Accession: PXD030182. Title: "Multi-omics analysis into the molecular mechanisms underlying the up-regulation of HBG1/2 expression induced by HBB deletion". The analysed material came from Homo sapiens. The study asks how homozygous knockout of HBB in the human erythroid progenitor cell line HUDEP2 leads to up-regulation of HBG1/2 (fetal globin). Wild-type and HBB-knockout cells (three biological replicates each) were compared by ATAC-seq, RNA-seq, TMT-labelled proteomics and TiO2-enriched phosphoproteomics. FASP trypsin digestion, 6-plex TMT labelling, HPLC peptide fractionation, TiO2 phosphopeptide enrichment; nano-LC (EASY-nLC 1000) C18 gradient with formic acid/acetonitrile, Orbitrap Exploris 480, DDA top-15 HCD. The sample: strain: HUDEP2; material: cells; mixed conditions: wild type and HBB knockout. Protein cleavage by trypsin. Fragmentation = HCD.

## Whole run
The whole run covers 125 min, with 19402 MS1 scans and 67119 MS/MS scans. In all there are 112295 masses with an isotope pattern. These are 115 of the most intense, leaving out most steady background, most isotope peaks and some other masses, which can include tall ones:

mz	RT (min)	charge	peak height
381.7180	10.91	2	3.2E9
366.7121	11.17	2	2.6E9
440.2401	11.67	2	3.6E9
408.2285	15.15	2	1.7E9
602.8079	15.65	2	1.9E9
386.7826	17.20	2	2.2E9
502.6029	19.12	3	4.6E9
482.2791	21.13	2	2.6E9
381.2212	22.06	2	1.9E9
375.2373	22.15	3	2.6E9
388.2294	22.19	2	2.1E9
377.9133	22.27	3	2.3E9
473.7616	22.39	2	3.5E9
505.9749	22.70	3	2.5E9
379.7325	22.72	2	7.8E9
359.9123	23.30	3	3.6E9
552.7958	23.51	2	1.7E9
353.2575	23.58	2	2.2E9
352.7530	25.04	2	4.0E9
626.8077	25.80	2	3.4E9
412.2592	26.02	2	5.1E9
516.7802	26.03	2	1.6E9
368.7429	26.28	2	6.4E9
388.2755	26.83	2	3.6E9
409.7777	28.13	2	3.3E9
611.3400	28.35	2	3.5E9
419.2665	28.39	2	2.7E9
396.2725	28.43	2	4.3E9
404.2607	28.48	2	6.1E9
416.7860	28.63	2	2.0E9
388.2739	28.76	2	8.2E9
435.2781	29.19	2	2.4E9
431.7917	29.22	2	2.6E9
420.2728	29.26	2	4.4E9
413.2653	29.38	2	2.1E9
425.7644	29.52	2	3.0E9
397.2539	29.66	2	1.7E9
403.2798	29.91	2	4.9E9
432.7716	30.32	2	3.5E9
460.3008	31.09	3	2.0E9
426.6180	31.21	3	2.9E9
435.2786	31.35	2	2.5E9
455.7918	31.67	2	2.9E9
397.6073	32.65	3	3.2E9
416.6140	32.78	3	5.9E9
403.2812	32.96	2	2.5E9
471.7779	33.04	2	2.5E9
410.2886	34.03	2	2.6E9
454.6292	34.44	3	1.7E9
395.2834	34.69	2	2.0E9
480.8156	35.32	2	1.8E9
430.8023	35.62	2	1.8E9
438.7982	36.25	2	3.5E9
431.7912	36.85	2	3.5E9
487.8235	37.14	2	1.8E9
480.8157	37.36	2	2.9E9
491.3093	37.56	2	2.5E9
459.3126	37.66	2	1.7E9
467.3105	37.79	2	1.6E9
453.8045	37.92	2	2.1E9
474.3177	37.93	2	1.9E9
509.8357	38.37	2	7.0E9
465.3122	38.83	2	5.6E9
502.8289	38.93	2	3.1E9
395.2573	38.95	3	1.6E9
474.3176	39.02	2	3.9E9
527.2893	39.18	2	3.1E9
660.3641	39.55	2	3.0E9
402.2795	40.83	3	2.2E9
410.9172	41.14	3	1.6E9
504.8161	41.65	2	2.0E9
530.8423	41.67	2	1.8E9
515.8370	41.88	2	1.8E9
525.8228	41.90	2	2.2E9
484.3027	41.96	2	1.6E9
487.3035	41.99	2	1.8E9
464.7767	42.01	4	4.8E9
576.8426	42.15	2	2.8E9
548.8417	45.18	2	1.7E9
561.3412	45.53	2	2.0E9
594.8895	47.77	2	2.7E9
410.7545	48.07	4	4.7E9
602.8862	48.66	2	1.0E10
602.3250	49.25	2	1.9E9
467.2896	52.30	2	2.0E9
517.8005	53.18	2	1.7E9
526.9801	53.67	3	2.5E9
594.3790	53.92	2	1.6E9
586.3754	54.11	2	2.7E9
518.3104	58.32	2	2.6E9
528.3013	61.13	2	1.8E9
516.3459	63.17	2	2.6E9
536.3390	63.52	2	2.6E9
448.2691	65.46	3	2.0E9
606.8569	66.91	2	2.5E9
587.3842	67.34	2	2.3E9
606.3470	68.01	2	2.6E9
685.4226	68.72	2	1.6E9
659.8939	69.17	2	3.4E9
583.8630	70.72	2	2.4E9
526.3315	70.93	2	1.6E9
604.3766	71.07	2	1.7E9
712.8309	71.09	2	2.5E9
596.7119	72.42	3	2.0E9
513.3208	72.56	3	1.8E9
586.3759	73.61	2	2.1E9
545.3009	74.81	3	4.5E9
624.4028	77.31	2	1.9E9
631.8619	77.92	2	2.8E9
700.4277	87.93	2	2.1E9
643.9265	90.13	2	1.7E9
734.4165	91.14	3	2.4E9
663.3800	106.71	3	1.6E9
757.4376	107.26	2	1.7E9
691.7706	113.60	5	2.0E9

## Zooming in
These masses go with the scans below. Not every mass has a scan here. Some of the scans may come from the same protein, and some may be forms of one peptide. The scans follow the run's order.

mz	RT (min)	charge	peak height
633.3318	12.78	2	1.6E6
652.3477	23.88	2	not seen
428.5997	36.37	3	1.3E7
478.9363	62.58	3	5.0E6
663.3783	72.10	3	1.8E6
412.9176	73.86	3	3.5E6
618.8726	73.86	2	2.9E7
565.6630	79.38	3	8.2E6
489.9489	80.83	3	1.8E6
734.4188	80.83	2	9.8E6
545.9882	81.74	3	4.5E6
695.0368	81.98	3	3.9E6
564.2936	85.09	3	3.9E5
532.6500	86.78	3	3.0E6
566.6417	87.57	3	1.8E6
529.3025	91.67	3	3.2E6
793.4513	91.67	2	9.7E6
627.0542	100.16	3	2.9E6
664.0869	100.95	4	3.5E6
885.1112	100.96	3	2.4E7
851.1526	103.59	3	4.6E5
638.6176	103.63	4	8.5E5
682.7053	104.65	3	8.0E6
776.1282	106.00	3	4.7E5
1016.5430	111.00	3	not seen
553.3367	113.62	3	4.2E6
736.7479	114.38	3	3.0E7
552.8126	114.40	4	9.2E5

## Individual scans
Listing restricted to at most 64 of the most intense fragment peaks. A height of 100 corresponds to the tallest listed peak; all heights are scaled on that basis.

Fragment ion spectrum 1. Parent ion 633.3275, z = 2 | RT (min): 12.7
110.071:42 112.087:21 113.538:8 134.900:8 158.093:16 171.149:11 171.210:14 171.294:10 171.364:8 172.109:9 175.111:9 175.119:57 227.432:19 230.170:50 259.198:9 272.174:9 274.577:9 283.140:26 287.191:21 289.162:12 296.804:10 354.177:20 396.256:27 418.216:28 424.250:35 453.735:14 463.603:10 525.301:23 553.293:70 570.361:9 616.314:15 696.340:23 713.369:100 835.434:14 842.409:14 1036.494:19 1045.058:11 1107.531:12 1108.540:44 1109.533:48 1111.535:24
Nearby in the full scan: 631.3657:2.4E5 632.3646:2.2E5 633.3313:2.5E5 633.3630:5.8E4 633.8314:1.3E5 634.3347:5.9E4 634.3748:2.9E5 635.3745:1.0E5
Putative IDs:
1. [TMT6plex]-GHEPGQAANR | 0.90
Labelled peaks:
* 110.071 = imm H
* 112.087 = imm R-NH3
* 158.093 = y1-NH3+
* 175.119 = y1+
* 230.170 = whole tag
* 259.198 = a1+
* 283.140 = int PGQ
* 287.191 = b1+
* 289.162 = y2+
* 354.177 = int PGQA
* 396.256 = a2+
* 418.216 = b6++
* 424.250 = b2+
* 453.735 = b7++
* 525.301 = a3+
* 553.293 = b3+
* 616.314 = y6+
* 696.340 = y7-NH3+
* 713.369 = y7+
* 835.434 = b6+
* 842.409 = y8+

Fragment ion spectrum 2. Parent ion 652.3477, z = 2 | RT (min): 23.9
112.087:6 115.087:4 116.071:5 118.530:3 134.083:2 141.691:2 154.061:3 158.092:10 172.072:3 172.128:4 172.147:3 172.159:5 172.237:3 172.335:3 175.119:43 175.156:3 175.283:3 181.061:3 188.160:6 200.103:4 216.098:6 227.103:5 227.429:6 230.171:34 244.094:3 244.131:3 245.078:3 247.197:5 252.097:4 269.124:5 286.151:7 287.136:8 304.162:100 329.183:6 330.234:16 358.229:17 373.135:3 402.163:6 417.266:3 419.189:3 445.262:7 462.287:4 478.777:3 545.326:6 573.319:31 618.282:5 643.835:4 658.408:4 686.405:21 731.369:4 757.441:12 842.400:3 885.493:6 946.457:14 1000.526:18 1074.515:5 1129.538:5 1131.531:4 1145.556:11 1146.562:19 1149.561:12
Putative IDs:
1. [TMT6plex]-QSQLAQDER | 0.99
Labelled peaks:
* 112.087 = imm R-NH3
* 158.092 = y1-NH3+
* 175.119 = y1+
* 200.103 = int AQ
* 216.098 = int SQ
* 230.171 = whole tag
* 244.094 = int QD
* 245.078 = int DE
* 286.151 = y2-H2O+
* 287.136 = y2-NH3+
* 304.162 = y2+
* 329.183 = int SQL
* 330.234 = a1+
* 358.229 = b1+
* 373.135 = int QDE
* 402.163 = y3-NH3+
* 417.266 = a2+
* 419.189 = y3+
* 445.262 = b2+
* 545.326 = a3+
* 573.319 = b3+
* 618.282 = y5+
* 643.835 = prec-NH3++
* 658.408 = a4+
* 686.405 = b4+
* 731.369 = y6+
* 757.441 = b5+
* 842.400 = y7-NH3+
* 885.493 = b6+
* 946.457 = y8+
* 1000.526 = b7+

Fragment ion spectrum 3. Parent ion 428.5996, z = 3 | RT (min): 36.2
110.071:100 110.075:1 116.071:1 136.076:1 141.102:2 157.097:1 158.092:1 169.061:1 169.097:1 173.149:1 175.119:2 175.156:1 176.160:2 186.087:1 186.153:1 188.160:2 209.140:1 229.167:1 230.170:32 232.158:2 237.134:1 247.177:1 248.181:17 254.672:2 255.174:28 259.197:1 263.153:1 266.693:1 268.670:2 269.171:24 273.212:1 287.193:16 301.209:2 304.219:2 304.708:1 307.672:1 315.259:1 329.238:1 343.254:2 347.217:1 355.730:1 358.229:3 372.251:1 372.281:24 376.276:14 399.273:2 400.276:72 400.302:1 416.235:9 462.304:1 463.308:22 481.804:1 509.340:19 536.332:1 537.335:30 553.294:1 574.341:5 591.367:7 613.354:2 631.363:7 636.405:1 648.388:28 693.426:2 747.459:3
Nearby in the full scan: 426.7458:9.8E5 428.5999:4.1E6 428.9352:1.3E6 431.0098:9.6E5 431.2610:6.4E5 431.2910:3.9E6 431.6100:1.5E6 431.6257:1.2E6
Putative IDs:
1. [TMT6plex]-GLHVGQSK[TMT6plex] | 0.99
Labelled peaks:
* 110.071 = imm H
* 157.097 = int VG
* 158.092 = int GQ-CO
* 186.087 = int GQ
* 209.140 = int HV-CO
* 230.170 = whole tag
* 232.158 = y2++
* 237.134 = int HV
* 259.197 = a1+
* 269.171 = b3++
* 287.193 = b1+
* 347.217 = b5++
* 372.281 = a2+
* 376.276 = y1+
* 400.276 = b2+
* 463.308 = y2+
* 509.340 = a3+
* 537.335 = b3+
* 574.341 = y3-NH3+
* 591.367 = y3+
* 631.363 = y4-NH3+
* 636.405 = b4+
* 648.388 = y4+
* 693.426 = b5+
* 747.459 = y5+

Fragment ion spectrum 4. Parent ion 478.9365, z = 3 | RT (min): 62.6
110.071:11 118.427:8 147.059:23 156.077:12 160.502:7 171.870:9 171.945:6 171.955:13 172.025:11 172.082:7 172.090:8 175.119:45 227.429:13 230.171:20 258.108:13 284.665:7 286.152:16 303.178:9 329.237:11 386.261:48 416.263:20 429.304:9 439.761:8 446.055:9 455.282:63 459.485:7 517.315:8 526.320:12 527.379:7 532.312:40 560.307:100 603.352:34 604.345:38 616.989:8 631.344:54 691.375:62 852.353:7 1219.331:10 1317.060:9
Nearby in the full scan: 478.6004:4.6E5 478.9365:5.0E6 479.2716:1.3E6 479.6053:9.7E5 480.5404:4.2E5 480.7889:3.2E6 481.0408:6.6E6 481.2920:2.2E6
Putative IDs:
1. [+229.1629]-VGC[+71.0371]ALSSTIQR | 0.90
Labelled peaks:
* 175.119 = y1+
* 230.171 = whole tag
* 286.152 = y2-NH3+
* 303.178 = y2+
* 329.237 = b1+
* 386.261 = b2+
* 416.263 = y3+
* 517.315 = y4+
* 532.312 = a3+
* 560.307 = b3+
* 603.352 = a4+
* 604.345 = y5+
* 631.344 = b4+
* 691.375 = y6+

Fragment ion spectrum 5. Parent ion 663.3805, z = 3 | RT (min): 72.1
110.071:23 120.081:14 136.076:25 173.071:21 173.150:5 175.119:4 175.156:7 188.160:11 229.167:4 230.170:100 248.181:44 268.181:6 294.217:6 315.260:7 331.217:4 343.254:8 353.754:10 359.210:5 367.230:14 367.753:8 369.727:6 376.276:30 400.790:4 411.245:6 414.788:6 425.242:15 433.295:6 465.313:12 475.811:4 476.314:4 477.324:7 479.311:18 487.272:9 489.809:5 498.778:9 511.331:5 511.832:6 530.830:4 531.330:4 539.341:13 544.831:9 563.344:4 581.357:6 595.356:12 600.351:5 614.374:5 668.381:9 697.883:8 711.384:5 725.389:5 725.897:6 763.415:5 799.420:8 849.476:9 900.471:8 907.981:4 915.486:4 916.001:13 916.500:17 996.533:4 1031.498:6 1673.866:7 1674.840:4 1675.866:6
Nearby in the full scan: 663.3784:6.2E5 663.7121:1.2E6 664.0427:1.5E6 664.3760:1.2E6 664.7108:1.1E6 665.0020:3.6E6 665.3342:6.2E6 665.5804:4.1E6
Putative IDs:
1. [TMT6plex]-IK[TMT6plex]QEMTMEYK[TMT6plex] | 0.99
Labelled peaks:
* 136.076 = imm Y
* 230.170 = whole tag
* 315.260 = a1+
* 343.254 = b1+
* 376.276 = y1+
* 414.788 = b3++
* 479.311 = b4++
* 539.341 = y2+
* 544.831 = b5++
* 595.356 = b6++
* 668.381 = y3+
* 725.389 = b8++
* 725.897 = b8++ M+1
* 799.420 = y4+
* 900.471 = y5+
* 1031.498 = y6+

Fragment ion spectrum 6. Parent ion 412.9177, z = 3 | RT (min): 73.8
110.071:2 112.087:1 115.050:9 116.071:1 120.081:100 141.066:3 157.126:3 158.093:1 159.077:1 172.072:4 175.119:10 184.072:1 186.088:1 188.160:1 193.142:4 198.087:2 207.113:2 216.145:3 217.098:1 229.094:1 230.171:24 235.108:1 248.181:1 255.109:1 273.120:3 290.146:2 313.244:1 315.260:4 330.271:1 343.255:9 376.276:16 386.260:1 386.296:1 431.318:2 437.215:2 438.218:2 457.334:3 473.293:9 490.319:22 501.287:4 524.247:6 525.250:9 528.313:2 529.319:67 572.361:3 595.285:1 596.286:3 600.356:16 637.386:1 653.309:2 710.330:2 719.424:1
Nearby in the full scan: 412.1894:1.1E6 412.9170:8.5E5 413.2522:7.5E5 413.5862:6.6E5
Putative IDs:
1. [TMT6plex]-LADAFNK[TMT6plex] | 0.95
Labelled peaks:
* 120.081 = imm F
* 230.171 = whole tag
* 315.260 = a1+
* 343.255 = b1+
* 376.276 = y1+
* 386.296 = a2+
* 473.293 = y2-NH3+
* 490.319 = y2+
* 529.319 = b3+
* 572.361 = a4+
* 600.356 = b4+
* 637.386 = y3+

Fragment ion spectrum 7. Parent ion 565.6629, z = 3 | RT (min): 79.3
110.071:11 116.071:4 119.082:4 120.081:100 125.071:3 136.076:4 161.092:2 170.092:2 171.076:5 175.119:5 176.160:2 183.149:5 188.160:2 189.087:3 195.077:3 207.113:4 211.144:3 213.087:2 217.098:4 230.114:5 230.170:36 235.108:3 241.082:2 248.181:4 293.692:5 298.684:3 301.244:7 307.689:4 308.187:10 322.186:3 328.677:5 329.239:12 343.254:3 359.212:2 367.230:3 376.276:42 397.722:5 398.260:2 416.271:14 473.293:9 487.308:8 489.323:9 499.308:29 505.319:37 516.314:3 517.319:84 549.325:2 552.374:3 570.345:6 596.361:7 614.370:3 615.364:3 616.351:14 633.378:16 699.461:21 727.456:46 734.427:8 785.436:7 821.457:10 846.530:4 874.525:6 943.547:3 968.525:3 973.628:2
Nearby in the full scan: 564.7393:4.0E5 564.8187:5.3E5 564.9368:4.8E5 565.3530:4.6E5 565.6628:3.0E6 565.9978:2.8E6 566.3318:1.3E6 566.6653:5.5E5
Putative IDs:
1. [TMT6plex]-VSTPIFSTQEK[TMT6plex] | 0.99
Labelled peaks:
* 120.081 = imm F
* 161.092 = int ST-CO
* 171.076 = int ST-H2O
* 183.149 = int PI-CO
* 189.087 = int ST
* 207.113 = int FS-CO
* 211.144 = int PI
* 217.098 = int FS-H2O
* 230.114 = int TQ
* 230.170 = whole tag
* 235.108 = int FS
* 301.244 = a1+
* 308.187 = y3-H2O++
* 329.239 = b1+
* 376.276 = y1+
* 398.260 = b2-H2O+
* 416.271 = b2+
* 487.308 = y2-H2O+
* 489.323 = a3+
* 499.308 = b3-H2O+
* 505.319 = y2+
* 517.319 = b3+
* 596.361 = b4-H2O+
* 614.370 = b4+
* 615.364 = y3-H2O+
* 616.351 = y3-NH3+
* 633.378 = y3+
* 699.461 = a5+
* 727.456 = b5+
* 734.427 = y4+
* 821.457 = y5+
* 846.530 = a6+
* 874.525 = b6+
* 943.547 = b7-H2O+
* 968.525 = y6+

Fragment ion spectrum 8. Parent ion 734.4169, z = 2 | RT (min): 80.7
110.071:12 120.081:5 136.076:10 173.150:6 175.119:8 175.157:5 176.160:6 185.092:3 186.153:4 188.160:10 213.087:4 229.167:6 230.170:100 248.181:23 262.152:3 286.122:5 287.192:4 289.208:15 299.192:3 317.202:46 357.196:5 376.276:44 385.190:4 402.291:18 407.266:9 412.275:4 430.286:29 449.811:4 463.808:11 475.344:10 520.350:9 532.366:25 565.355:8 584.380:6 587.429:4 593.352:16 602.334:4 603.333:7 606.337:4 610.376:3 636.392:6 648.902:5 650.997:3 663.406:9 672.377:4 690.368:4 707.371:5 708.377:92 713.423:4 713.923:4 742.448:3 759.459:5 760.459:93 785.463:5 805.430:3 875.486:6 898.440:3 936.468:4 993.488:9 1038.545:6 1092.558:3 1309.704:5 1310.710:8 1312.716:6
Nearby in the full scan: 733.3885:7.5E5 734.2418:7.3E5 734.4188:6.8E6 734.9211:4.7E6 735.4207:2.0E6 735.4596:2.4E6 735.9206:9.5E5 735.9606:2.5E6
Putative IDs:
1. [TMT6plex]-SIYDPMGVK[TMT6plex] | 0.99
Labelled peaks:
* 136.076 = imm Y
* 185.092 = int DP-CO
* 213.087 = int DP
* 230.170 = whole tag
* 286.122 = int PMG
* 289.208 = a1+
* 317.202 = b1+
* 376.276 = y1+
* 385.190 = int PMGV
* 402.291 = a2+
* 412.275 = b2-H2O+
* 430.286 = b2+
* 475.344 = y2+
* 532.366 = y3+
* 565.355 = a3+
* 593.352 = b3+
* 663.406 = y4+
* 690.368 = b4-H2O+
* 708.377 = b4+
* 760.459 = y5+
* 805.430 = b5+
* 875.486 = y6+
* 936.468 = b6+
* 993.488 = b7+
* 1038.545 = y7+
* 1092.558 = b8+

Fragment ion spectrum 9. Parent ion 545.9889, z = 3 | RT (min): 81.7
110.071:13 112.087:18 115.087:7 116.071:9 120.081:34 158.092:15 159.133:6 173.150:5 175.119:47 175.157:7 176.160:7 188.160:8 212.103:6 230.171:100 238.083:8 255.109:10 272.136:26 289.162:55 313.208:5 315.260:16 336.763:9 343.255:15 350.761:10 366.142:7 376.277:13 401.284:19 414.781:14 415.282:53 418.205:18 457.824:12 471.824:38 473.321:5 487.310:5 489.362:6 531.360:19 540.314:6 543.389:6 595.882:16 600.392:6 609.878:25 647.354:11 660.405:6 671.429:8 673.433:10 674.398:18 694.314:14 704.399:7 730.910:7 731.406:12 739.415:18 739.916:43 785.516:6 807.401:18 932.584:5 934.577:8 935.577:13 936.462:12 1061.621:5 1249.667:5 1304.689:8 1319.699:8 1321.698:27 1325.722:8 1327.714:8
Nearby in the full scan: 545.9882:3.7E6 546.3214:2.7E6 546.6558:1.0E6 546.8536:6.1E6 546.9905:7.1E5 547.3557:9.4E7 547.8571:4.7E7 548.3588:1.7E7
Putative IDs:
1. [TMT6plex]-LK[TMT6plex]ELFEENR | 0.99
Labelled peaks:
* 112.087 = imm R-NH3
* 120.081 = imm F
* 158.092 = y1-NH3+
* 175.119 = y1+
* 230.171 = whole tag
* 272.136 = y2-NH3+
* 289.162 = y2+
* 315.260 = a1+
* 343.255 = b1+
* 350.761 = b2++
* 415.282 = b3++
* 418.205 = y3+
* 471.824 = b4++
* 487.310 = int K[TMT6plex]E
* 540.314 = prec-NH3+++
* 600.392 = int K[TMT6plex]EL
* 609.878 = b6++
* 647.354 = y8++
* 674.398 = b7++
* 694.314 = y5+
* 807.401 = y6+

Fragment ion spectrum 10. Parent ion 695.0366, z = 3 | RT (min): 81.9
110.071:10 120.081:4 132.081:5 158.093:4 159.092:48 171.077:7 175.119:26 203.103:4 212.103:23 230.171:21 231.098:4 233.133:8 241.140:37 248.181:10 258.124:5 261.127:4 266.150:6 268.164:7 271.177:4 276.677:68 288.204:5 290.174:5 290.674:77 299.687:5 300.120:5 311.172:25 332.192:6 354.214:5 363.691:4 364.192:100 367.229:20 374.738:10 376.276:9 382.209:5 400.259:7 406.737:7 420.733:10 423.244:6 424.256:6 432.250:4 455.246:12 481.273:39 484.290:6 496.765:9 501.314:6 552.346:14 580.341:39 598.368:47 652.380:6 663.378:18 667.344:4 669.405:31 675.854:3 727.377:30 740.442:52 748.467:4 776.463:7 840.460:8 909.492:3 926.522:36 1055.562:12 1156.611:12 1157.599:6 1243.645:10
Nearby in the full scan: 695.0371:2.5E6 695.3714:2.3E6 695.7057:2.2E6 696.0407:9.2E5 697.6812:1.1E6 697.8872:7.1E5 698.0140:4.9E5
Putative IDs:
1. [TMT6plex]-HNVM[Oxidation]ISTEWAAPNVLR | 0.99
Labelled peaks:
* 110.071 = imm H
* 158.093 = y1-NH3+
* 159.092 = imm W
* 175.119 = y1+
* 203.103 = int TE-CO
* 212.103 = int PN
* 230.171 = whole tag
* 231.098 = int TE
* 233.133 = int M[Oxidation]I-CO
* 241.140 = b2++
* 258.124 = int WA
* 261.127 = int M[Oxidation]I
* 271.177 = y2-NH3+
* 288.204 = y2+
* 290.674 = b3++
* 299.687 = y5++
* 311.172 = int PNV
* 364.192 = b4++
* 367.229 = b1+
* 382.209 = int APNV
* 420.733 = b5++
* 424.256 = int PNVL
* 455.246 = b6-H2O++
* 481.273 = b2+
* 484.290 = y4-NH3+
* 501.314 = y4+
* 552.346 = a3+
* 580.341 = b3+
* 598.368 = y5+
* 652.380 = y6-NH3+
* 663.378 = b4-CH4SO+
* 669.405 = y6+
* 727.377 = b4+
* 740.442 = y7+
* 776.463 = b5-CH4SO+
* 840.460 = b5+
* 926.522 = y8+
* 1055.562 = y9+
* 1156.611 = y10+
* 1243.645 = y11+

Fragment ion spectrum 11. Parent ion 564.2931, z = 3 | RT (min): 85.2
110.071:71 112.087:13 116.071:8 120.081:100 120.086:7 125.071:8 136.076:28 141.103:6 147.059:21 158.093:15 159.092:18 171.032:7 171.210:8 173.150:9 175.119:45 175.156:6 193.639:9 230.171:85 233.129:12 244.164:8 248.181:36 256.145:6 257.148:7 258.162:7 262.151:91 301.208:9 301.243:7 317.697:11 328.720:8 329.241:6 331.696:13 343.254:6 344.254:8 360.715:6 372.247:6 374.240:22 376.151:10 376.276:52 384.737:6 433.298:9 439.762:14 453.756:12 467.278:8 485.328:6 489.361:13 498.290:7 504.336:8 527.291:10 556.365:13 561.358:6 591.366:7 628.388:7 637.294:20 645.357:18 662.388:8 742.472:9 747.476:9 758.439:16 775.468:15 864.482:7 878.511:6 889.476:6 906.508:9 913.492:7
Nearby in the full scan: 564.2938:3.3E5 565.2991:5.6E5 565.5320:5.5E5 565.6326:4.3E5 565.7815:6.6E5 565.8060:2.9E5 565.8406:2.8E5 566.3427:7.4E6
Putative IDs:
1. [TMT6plex]-REFIMFPYDSR at M+1 | 0.99
Labelled peaks:
* 112.087 = imm R-NH3
* 120.081 = imm F
* 136.076 = imm Y
* 158.093 = y1-NH3+
* 175.119 = y1+
* 193.639 = b1++
* 230.171 = whole tag
* 258.162 = b2++
* 262.151 = y2+
* 331.696 = b3++
* 376.151 = int PYD
* 453.756 = b5++
* 498.290 = b2-NH3+
* 527.291 = b6++
* 637.294 = y5+
* 645.357 = b3-NH3+
* 662.388 = b3+
* 747.476 = a4+
* 758.439 = b4-NH3+
* 775.468 = b4+
* 878.511 = a5+
* 889.476 = b5-NH3+
* 906.508 = b5+

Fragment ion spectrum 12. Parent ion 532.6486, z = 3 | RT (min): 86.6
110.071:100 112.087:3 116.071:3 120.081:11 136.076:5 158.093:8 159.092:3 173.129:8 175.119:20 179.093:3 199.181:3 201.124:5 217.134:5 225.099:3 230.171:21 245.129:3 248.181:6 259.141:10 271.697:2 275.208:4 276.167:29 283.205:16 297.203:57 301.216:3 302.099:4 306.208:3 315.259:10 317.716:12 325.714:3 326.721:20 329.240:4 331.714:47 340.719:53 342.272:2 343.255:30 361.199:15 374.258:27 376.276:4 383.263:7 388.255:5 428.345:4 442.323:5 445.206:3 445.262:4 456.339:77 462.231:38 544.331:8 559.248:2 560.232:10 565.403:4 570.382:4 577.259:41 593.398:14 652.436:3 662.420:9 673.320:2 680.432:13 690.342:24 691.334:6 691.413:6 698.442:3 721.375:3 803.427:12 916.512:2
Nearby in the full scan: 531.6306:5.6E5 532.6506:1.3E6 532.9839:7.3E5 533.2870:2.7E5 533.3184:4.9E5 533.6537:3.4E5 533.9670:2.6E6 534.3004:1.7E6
Putative IDs:
1. [TMT6plex]-ILHSILLN[Deamidated]GETR | 0.99
Labelled peaks:
* 110.071 = imm H
* 112.087 = imm R-NH3
* 158.093 = y1-NH3+
* 173.129 = int SI-CO
* 175.119 = y1+
* 201.124 = int SI
* 225.099 = int HS
* 230.171 = whole tag
* 259.141 = y2-NH3+
* 276.167 = y2+
* 297.203 = b3++
* 302.099 = int N[Deamidated]GE
* 315.259 = a1+
* 331.714 = b4-H2O++
* 340.719 = b4++
* 343.255 = b1+
* 388.255 = b5-H2O++
* 428.345 = a2+
* 445.206 = y4-NH3+
* 456.339 = b2+
* 462.231 = y4+
* 559.248 = y5-H2O+
* 560.232 = y5-NH3+
* 565.403 = a3+
* 577.259 = y5+
* 593.398 = b3+
* 652.436 = a4+
* 662.420 = b4-H2O+
* 673.320 = y6-NH3+
* 680.432 = b4+
* 690.342 = y6+
* 803.427 = y7+
* 916.512 = y8+

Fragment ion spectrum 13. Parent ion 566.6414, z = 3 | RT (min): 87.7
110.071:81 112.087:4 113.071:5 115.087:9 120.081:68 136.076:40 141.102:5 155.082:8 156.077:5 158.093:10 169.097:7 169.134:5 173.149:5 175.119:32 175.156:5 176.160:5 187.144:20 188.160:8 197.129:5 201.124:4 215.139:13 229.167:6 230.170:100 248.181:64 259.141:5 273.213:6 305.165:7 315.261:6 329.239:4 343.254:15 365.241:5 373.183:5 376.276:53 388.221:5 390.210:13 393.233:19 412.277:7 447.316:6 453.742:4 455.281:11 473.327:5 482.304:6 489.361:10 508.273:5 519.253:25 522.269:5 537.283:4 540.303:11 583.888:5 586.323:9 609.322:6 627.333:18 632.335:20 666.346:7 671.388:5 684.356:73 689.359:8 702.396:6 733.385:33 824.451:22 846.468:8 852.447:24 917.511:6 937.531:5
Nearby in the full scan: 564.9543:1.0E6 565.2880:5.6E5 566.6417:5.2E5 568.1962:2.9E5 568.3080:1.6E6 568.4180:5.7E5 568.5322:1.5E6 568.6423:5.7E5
Putative IDs:
1. [TMT6plex]-YFSGPAITLENTR | 0.99
Labelled peaks:
* 112.087 = imm R-NH3
* 120.081 = imm F
* 136.076 = imm Y
* 141.102 = int PA-CO
* 155.082 = int GP
* 158.093 = y1-NH3+
* 169.097 = int PA
* 175.119 = y1+
* 187.144 = int IT-CO
* 197.129 = int IT-H2O
* 215.139 = int IT
* 230.170 = whole tag
* 259.141 = y2-NH3+
* 365.241 = a1+
* 373.183 = y3-NH3+
* 390.210 = y3+
* 393.233 = b1+
* 519.253 = y4+
* 540.303 = b2+
* 609.322 = b3-H2O+
* 627.333 = b3+
* 632.335 = y5+
* 666.346 = b4-H2O+
* 684.356 = b4+
* 733.385 = y6+
* 824.451 = a6+
* 846.468 = y7+
* 852.447 = b6+
* 917.511 = y8+

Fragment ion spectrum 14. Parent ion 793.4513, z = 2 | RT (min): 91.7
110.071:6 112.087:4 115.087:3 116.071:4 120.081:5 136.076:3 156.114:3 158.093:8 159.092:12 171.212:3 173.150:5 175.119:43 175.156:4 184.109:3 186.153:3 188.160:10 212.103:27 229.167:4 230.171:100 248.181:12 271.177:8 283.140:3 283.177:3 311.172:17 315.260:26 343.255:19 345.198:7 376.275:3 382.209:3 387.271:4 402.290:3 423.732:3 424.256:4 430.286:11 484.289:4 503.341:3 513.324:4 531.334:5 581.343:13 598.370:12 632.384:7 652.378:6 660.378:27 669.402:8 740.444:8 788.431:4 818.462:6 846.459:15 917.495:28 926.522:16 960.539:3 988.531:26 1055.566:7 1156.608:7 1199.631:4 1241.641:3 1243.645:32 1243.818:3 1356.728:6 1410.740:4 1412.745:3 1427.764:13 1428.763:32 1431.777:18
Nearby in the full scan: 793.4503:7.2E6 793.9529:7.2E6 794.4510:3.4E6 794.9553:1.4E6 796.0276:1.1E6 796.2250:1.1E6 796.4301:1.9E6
Against scan 10, the neutral mass is about 497.20 Da lighter. The peaks in common include scan 10's y1+, y5+, y6+, y7+, y8+, y9+, y10+ and y11+. Shifted by that mass: that scan's b5+ to 343.255 (b1+ here).
Putative IDs:
1. [TMT6plex]-ISTEWAAPNVLR | 0.99
Labelled peaks:
* 112.087 = imm R-NH3
* 158.093 = y1-NH3+
* 159.092 = imm W
* 175.119 = y1+
* 184.109 = int PN-CO
* 212.103 = int PN
* 230.171 = whole tag
* 271.177 = y2-NH3+
* 283.140 = int APN
* 311.172 = int PNV
* 315.260 = a1+
* 343.255 = b1+
* 382.209 = int APNV
* 387.271 = y3+
* 402.290 = a2+
* 424.256 = int PNVL
* 430.286 = b2+
* 484.289 = y4-NH3+
* 503.341 = a3+
* 513.324 = b3-H2O+
* 531.334 = b3+
* 581.343 = y5-NH3+
* 598.370 = y5+
* 632.384 = a4+
* 652.378 = y6-NH3+
* 660.378 = b4+
* 669.402 = y6+
* 740.444 = y7+
* 818.462 = a5+
* 846.459 = b5+
* 917.495 = b6+
* 926.522 = y8+
* 960.539 = a7+
* 988.531 = b7+
* 1055.566 = y9+
* 1156.608 = y10+
* 1199.631 = b9+
* 1243.645 = y11+

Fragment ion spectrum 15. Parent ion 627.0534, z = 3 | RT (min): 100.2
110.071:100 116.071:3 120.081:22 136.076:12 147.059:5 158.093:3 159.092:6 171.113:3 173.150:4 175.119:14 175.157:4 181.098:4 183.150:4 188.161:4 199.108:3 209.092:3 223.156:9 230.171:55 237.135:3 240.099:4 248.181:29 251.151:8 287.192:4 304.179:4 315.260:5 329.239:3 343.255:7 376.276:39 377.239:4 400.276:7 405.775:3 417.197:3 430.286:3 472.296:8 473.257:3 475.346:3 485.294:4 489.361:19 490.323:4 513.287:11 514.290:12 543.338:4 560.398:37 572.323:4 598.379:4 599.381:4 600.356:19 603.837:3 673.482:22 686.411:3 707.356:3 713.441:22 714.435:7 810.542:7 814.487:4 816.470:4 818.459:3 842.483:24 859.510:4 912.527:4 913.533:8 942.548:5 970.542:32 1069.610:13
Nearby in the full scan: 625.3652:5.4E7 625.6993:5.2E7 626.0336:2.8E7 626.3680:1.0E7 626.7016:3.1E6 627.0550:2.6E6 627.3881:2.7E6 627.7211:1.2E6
Putative IDs:
1. [TMT6plex]-LEAGLEQVHLALK[TMT6plex] | 0.99
Labelled peaks:
* 110.071 = imm H
* 171.113 = int GL
* 223.156 = int HL-CO
* 230.171 = whole tag
* 237.135 = int VH
* 251.151 = int HL
* 315.260 = a1+
* 343.255 = b1+
* 376.276 = y1+
* 405.775 = y5++
* 472.296 = b2+
* 489.361 = y2+
* 543.338 = b3+
* 560.398 = y3+
* 600.356 = b4+
* 603.837 = b9++
* 673.482 = y4+
* 713.441 = b5+
* 810.542 = y5+
* 814.487 = a6+
* 842.483 = b6+
* 942.548 = a7+
* 970.542 = b7+
* 1069.610 = b8+

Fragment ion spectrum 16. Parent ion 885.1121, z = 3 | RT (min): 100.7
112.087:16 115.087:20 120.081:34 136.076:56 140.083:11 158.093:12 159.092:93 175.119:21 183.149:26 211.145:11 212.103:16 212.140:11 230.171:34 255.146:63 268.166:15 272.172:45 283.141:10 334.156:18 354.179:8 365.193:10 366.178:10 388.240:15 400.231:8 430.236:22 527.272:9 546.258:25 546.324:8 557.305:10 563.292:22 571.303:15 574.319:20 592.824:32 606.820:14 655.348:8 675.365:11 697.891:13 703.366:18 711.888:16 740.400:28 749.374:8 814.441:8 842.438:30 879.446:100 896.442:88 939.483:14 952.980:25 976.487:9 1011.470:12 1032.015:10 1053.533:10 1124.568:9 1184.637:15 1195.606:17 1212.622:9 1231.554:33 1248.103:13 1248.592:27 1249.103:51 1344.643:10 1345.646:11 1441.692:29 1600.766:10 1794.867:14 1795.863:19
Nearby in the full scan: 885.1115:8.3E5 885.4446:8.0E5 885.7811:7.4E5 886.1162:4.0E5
Putative IDs:
1. [TMT6plex]-GTWERPGGAAPLGYDFWYQPR | 0.99
Labelled peaks:
* 112.087 = imm R-NH3
* 120.081 = imm F
* 136.076 = imm Y
* 158.093 = y1-NH3+
* 159.092 = imm W
* 175.119 = y1+
* 183.149 = int PL-CO
* 211.145 = int PL
* 212.103 = int PGG
* 230.171 = whole tag
* 255.146 = y2-NH3+
* 268.166 = int PLG
* 272.172 = y2+
* 283.141 = int PGGA
* 334.156 = int FW
* 354.179 = int PGGAA
* 388.240 = b2+
* 400.231 = y3+
* 430.236 = b5++
* 527.272 = b8-NH3++
* 546.258 = int PLGYD
* 546.324 = a3+
* 563.292 = y4+
* 571.303 = b9++
* 574.319 = b3+
* 606.820 = b10++
* 655.348 = b11++
* 675.365 = a4+
* 703.366 = b4+
* 711.888 = b12++
* 740.400 = b13++
* 749.374 = y5+
* 842.438 = b5-NH3+
* 879.446 = b15++
* 896.442 = y6+
* 939.483 = b6-NH3+
* 952.980 = b16++
* 1011.470 = y7+
* 1053.533 = b8-NH3+
* 1124.568 = b9-NH3+
* 1195.606 = b10-NH3+
* 1231.554 = y9+
* 1344.643 = y10+
* 1345.646 = y10+ M+1
* 1441.692 = y11+
* 1794.867 = y16+
* 1795.863 = y16+ M+1

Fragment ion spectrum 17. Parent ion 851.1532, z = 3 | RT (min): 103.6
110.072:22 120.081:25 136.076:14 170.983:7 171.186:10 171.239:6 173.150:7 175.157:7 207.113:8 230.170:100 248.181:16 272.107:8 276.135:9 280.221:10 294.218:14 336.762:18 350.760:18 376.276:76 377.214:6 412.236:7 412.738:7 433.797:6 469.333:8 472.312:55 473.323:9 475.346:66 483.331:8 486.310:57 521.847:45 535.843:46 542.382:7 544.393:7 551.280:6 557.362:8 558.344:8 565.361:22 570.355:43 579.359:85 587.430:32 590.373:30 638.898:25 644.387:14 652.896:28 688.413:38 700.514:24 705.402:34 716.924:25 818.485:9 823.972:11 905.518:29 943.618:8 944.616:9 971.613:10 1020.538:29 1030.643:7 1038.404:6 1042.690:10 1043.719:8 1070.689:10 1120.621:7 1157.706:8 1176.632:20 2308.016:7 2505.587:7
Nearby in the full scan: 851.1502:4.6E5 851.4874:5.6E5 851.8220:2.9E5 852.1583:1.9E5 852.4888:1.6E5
Putative IDs:
1. [+229.1629]-K[+229.1629]LPC[+71.0371]VSFAGVDSLDDVK[+229.1629] | 0.90
Labelled peaks:
* 120.081 = imm F
* 230.170 = whole tag
* 272.107 = int PC[+71.0371]
* 276.135 = int FAG
* 294.218 = b1++
* 350.760 = b2++
* 376.276 = y1+
* 475.346 = y2+
* 486.310 = b4++
* 535.843 = b5++
* 570.355 = b6-H2O++
* 579.359 = b6++
* 587.430 = b1+
* 590.373 = y3+
* 644.387 = b7-NH3++
* 652.896 = b7++
* 688.413 = b8++
* 700.514 = b2+
* 705.402 = y4+
* 716.924 = b9++
* 818.485 = y5+
* 823.972 = b11++
* 905.518 = y6+
* 943.618 = a4+
* 944.616 = a4+ M+1
* 971.613 = b4+
* 1020.538 = y7+
* 1042.690 = a5+
* 1070.689 = b5+
* 1157.706 = b6+
* 1176.632 = y9+

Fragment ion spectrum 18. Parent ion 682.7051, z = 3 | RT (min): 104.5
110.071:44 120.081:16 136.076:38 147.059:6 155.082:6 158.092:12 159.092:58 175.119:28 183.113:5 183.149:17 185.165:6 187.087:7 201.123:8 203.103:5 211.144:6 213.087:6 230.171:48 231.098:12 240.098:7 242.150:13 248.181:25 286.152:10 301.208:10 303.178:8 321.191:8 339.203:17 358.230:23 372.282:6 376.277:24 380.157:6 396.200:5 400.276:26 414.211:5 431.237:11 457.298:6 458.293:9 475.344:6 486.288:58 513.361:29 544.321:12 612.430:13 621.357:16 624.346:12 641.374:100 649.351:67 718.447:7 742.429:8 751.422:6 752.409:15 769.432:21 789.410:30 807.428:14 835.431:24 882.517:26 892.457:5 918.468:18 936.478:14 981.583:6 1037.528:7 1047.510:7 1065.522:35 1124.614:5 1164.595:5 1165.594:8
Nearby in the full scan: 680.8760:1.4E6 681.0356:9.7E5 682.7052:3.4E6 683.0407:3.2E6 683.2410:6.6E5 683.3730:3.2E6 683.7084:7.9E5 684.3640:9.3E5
Putative IDs:
1. [TMT6plex]-QQYWTEVLQPLQQR | 0.99
Labelled peaks:
* 136.076 = imm Y
* 158.092 = y1-NH3+
* 159.092 = imm W
* 175.119 = y1+
* 183.149 = int PL-CO
* 203.103 = int TE-CO
* 211.144 = int PL
* 213.087 = int TE-H2O
* 230.171 = whole tag
* 231.098 = int TE
* 242.150 = int LQ
* 286.152 = y2-NH3+
* 303.178 = y2+
* 321.191 = y5++
* 339.203 = int LQP
* 358.230 = b1+
* 414.211 = y3-NH3+
* 431.237 = y3+
* 458.293 = a2+
* 486.288 = b2+
* 544.321 = y4+
* 621.357 = a3+
* 624.346 = y5-NH3+
* 641.374 = y5+
* 649.351 = b3+
* 752.409 = y6-NH3+
* 769.432 = y6+
* 835.431 = b4+
* 882.517 = y7+
* 918.468 = b5-H2O+
* 936.478 = b5+
* 981.583 = y8+
* 1037.528 = a6+
* 1047.510 = b6-H2O+
* 1065.522 = b6+
* 1164.595 = b7+

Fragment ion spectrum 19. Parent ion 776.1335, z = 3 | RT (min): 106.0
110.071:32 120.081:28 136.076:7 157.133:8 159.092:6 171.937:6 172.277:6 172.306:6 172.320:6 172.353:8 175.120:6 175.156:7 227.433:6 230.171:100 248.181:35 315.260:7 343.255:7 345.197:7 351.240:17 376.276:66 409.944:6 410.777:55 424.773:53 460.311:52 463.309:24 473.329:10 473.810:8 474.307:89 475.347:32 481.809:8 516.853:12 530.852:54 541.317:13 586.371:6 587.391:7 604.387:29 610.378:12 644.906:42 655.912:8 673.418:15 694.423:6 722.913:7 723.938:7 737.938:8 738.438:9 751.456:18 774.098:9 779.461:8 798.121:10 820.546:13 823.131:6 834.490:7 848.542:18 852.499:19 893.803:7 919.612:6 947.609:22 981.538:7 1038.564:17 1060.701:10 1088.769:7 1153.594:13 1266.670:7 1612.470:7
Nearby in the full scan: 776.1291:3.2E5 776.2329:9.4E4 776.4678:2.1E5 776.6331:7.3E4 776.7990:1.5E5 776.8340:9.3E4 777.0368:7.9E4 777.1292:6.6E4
Putative IDs:
1. [TMT6plex]-K[TMT6plex]GGFVLLDGETFEVK[TMT6plex] | 0.90
Labelled peaks:
* 120.081 = imm F
* 230.171 = whole tag
* 351.240 = b3++
* 376.276 = y1+
* 424.773 = b4++
* 474.307 = b5++
* 475.347 = y2+
* 530.852 = b6++
* 586.371 = y3-H2O+
* 587.391 = b7++
* 604.387 = y3+
* 644.906 = b8++
* 673.418 = b9++
* 737.938 = b10++
* 738.438 = b10++ M+1
* 751.456 = y4+
* 779.461 = b11-H2O++
* 820.546 = a4+
* 834.490 = y5-H2O+
* 848.542 = b4+
* 852.499 = y5+
* 919.612 = a5+
* 947.609 = b5+
* 981.538 = y6+
* 1038.564 = y7+
* 1060.701 = b6+
* 1153.594 = y8+
* 1266.670 = y9+

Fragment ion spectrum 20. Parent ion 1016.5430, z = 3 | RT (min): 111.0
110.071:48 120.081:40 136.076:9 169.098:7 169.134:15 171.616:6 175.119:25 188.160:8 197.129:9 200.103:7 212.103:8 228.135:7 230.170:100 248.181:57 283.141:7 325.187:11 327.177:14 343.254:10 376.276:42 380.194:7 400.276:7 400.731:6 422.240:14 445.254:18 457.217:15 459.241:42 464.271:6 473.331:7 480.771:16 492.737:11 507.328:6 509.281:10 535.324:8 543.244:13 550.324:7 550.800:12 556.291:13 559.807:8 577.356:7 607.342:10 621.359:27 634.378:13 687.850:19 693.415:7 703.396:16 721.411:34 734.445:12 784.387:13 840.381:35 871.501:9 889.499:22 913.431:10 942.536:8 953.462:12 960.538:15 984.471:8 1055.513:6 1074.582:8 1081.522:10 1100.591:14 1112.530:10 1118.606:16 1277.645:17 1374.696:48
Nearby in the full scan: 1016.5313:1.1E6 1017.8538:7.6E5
Putative IDs:
1. [+229.1629]-SFLGSPAAGTLAELQPPVQLPAEGC[+71.0371]HR at M+1 | 0.90
Labelled peaks:
* 110.071 = imm H
* 120.081 = imm F
* 169.098 = int PA
* 169.134 = int PV-CO
* 175.119 = y1+
* 197.129 = int PV
* 200.103 = int AAG
* 228.135 = int VQ
* 230.170 = whole tag
* 325.187 = int PVQ
* 422.240 = int QPPV
* 464.271 = b2+
* 535.324 = int PPVQL
* 543.244 = y4+
* 577.356 = b3+
* 634.378 = b4+
* 687.850 = y12++
* 693.415 = a5+
* 703.396 = b5-H2O+
* 721.411 = b5+
* 840.381 = y7+
* 889.499 = b7+
* 953.462 = y8+
* 960.538 = b8+
* 1081.522 = y9+
* 1100.591 = b10-H2O+
* 1118.606 = b10+
* 1277.645 = y11+
* 1374.696 = y12+

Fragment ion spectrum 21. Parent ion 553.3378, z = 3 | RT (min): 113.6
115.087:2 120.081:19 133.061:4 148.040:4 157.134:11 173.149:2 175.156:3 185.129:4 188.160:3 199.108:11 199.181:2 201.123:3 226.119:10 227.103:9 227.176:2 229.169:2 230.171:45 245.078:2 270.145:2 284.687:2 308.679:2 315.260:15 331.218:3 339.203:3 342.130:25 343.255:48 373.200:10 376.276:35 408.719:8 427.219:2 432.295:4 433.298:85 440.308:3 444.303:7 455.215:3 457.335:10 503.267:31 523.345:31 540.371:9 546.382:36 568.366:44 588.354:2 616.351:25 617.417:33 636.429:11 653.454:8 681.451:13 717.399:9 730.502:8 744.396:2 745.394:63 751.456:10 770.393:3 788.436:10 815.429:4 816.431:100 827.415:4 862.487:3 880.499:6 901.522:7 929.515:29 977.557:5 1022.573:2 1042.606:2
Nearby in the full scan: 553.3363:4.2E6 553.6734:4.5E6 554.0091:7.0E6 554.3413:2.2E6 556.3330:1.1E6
Putative IDs:
1. [TMT6plex]-IPQLPEDLFK[TMT6plex] | 0.99
Labelled peaks:
* 120.081 = imm F
* 230.171 = whole tag
* 315.260 = a1+
* 339.203 = int PQL
* 342.130 = int PED
* 343.255 = b1+
* 376.276 = y1+
* 440.308 = b2+
* 455.215 = int LPED
* 523.345 = y2+
* 540.371 = a3+
* 568.366 = b3+
* 636.429 = y3+
* 653.454 = a4+
* 681.451 = b4+
* 751.456 = y4+
* 862.487 = y5-H2O+
* 880.499 = y5+
* 977.557 = y6+
* 1022.573 = b7+

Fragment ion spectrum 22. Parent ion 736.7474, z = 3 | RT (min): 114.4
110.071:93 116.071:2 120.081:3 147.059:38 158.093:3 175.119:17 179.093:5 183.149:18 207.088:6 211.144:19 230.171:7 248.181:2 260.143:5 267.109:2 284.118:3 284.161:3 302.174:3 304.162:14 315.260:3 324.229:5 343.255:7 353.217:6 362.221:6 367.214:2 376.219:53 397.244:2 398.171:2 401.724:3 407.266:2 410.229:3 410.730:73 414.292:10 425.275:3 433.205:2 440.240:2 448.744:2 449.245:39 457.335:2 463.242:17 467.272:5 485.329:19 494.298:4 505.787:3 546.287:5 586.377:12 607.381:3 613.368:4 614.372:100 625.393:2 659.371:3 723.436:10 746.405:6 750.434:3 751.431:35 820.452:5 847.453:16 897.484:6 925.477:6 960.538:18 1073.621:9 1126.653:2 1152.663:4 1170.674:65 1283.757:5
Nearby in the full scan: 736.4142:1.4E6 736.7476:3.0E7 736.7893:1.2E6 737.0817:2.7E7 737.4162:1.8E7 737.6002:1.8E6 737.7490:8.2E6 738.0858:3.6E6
Putative IDs:
1. [+229.1629]-IAAEHC[+71.0371]IPLLTSLLEER | 0.90
Labelled peaks:
* 110.071 = imm H
* 158.093 = y1-NH3+
* 175.119 = y1+
* 183.149 = int IP-CO
* 211.144 = int IP
* 230.171 = whole tag
* 267.109 = int EH
* 284.161 = int LTS-H2O
* 302.174 = int LTS
* 304.162 = y2+
* 315.260 = a1+
* 324.229 = int IPL
* 343.255 = b1+
* 367.214 = b5-H2O++
* 376.219 = b5++
* 414.292 = b2+
* 425.275 = int PLLT
* 433.205 = y3+
* 457.335 = a3+
* 463.242 = b6++
* 485.329 = b3+
* 546.287 = y4+
* 586.377 = a4+
* 614.372 = b4+
* 625.393 = int PLLTSL
* 659.371 = y5+
* 723.436 = a5+
* 746.405 = y6+
* 751.431 = b5+
* 847.453 = y7+
* 897.484 = a6+
* 925.477 = b6+
* 960.538 = y8+
* 1073.621 = y9+
* 1152.663 = y10-H2O+
* 1170.674 = y10+
* 1283.757 = y11+

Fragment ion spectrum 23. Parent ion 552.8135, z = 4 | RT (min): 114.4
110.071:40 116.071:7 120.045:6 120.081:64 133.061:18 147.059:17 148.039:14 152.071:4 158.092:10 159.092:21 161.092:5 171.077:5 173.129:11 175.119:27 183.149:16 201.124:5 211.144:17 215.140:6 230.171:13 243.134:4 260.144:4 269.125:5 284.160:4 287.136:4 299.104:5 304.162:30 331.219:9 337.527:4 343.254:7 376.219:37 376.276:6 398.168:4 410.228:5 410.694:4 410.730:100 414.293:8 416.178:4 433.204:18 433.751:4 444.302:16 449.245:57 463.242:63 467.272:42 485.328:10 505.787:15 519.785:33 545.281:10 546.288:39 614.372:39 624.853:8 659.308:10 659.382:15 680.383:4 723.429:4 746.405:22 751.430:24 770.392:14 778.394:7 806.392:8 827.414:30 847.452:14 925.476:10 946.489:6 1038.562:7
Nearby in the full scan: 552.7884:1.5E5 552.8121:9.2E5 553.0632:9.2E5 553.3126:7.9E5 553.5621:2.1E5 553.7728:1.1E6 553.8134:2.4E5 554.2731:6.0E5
Same neutral mass as scan 22, at another charge and at about the same time. Recurring here: that scan's b6+, b6++, y1+, y2+, y3+, y4+, y6+ and y7+.
Putative IDs:
1. [+229.1629]-IAAEHC[+71.0371]IPLLTSLLEER | 0.90
Labelled peaks:
* 110.071 = imm H
* 158.092 = y1-NH3+
* 173.129 = int SL-CO
* 175.119 = y1+
* 183.149 = int IP-CO
* 201.124 = int SL
* 211.144 = int IP
* 215.140 = int LT
* 230.171 = whole tag
* 243.134 = int LE
* 287.136 = y2-NH3+
* 304.162 = y2+
* 343.254 = b1+
* 376.219 = b5++
* 414.293 = b2+
* 416.178 = y3-NH3+
* 433.204 = y3+
* 463.242 = b6++
* 485.328 = b3+
* 519.785 = b7++
* 546.288 = y4+
* 614.372 = b4+
* 624.853 = b9++
* 746.405 = y6+
* 751.430 = b5+
* 847.452 = y7+
* 925.476 = b6+
* 1038.562 = b7+

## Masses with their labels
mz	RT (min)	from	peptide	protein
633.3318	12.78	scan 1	[TMT6plex]-GHEPGQAANR	XPO4
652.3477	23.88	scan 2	[TMT6plex]-QSQLAQDER	UBE4B
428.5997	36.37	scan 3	[TMT6plex]-GLHVGQSK[TMT6plex]	TASOR
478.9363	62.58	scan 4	[+229.1629]-VGC[+71.0371]ALSSTIQR	SELENBP1
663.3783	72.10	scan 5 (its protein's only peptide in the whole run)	[TMT6plex]-IK[TMT6plex]QEMTMEYK[TMT6plex]	CEP63 (rests on one peptide)
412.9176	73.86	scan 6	[TMT6plex]-LADAFNK[TMT6plex]	XPO4
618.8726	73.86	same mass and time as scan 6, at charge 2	[TMT6plex]-LADAFNK[TMT6plex]	XPO4
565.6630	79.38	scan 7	[TMT6plex]-VSTPIFSTQEK[TMT6plex]	TASOR
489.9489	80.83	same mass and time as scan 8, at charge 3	[TMT6plex]-SIYDPMGVK[TMT6plex]	TASOR
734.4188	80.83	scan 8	[TMT6plex]-SIYDPMGVK[TMT6plex]	TASOR
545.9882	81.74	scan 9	[TMT6plex]-LK[TMT6plex]ELFEENR	TASOR
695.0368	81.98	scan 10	[TMT6plex]-HNVM[Oxidation]ISTEWAAPNVLR	SELENBP1
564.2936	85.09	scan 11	[TMT6plex]-REFIMFPYDSR at M+1	TASOR
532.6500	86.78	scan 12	[TMT6plex]-ILHSILLN[Deamidated]GETR	UBE4B
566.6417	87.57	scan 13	[TMT6plex]-YFSGPAITLENTR	UBE4B
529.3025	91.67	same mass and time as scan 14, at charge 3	[TMT6plex]-ISTEWAAPNVLR	SELENBP1
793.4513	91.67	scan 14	[TMT6plex]-ISTEWAAPNVLR	SELENBP1
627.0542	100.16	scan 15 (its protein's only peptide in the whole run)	[TMT6plex]-LEAGLEQVHLALK[TMT6plex]	DYSF (rests on one peptide)
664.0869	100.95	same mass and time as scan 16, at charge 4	[TMT6plex]-GTWERPGGAAPLGYDFWYQPR	SELENBP1
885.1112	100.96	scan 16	[TMT6plex]-GTWERPGGAAPLGYDFWYQPR	SELENBP1
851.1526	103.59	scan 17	[+229.1629]-K[+229.1629]LPC[+71.0371]VSFAGVDSLDDVK[+229.1629]	TASOR
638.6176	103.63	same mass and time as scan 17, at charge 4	[+229.1629]-K[+229.1629]LPC[+71.0371]VSFAGVDSLDDVK[+229.1629]	TASOR
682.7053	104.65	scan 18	[TMT6plex]-QQYWTEVLQPLQQR	XPO4
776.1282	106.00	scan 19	[TMT6plex]-K[TMT6plex]GGFVLLDGETFEVK[TMT6plex]	SELENBP1
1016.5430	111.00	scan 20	[+229.1629]-SFLGSPAAGTLAELQPPVQLPAEGC[+71.0371]HR at M+1	CAMSAP1
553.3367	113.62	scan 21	[TMT6plex]-IPQLPEDLFK[TMT6plex]	XPO4
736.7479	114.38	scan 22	[+229.1629]-IAAEHC[+71.0371]IPLLTSLLEER	XPO4
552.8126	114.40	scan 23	[+229.1629]-IAAEHC[+71.0371]IPLLTSLLEER	XPO4

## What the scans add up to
- Scans 1, 6, 18, 21, 22 and 23: 5 peptides of Exportin-4 (XPO4, Q9C0E2). These scans cover residues 487-503, 769-782, 938-947, 995-1004 and 1109-1115 of its 1151 residues.
- Scans 2, 12 and 13: 3 peptides of Ubiquitin conjugation factor E4 B (UBE4B, O95155). These scans cover residues 611-623, 643-654 and 1073-1081 of its 1302 residues.
- Scans 3, 7, 8, 9, 11 and 17: 6 peptides of Protein TASOR (TASOR, Q9UK61). These scans cover residues 198-205, 250-258, 571-581, 619-627, 1047-1057 and 1299-1315 of its 1670 residues.
- Scans 4, 10, 14, 16 and 19: 5 peptides of Methanethiol oxidase (SELENBP1, Q13228). These scans cover residues 160-211 and 266-276 of its 472 residues.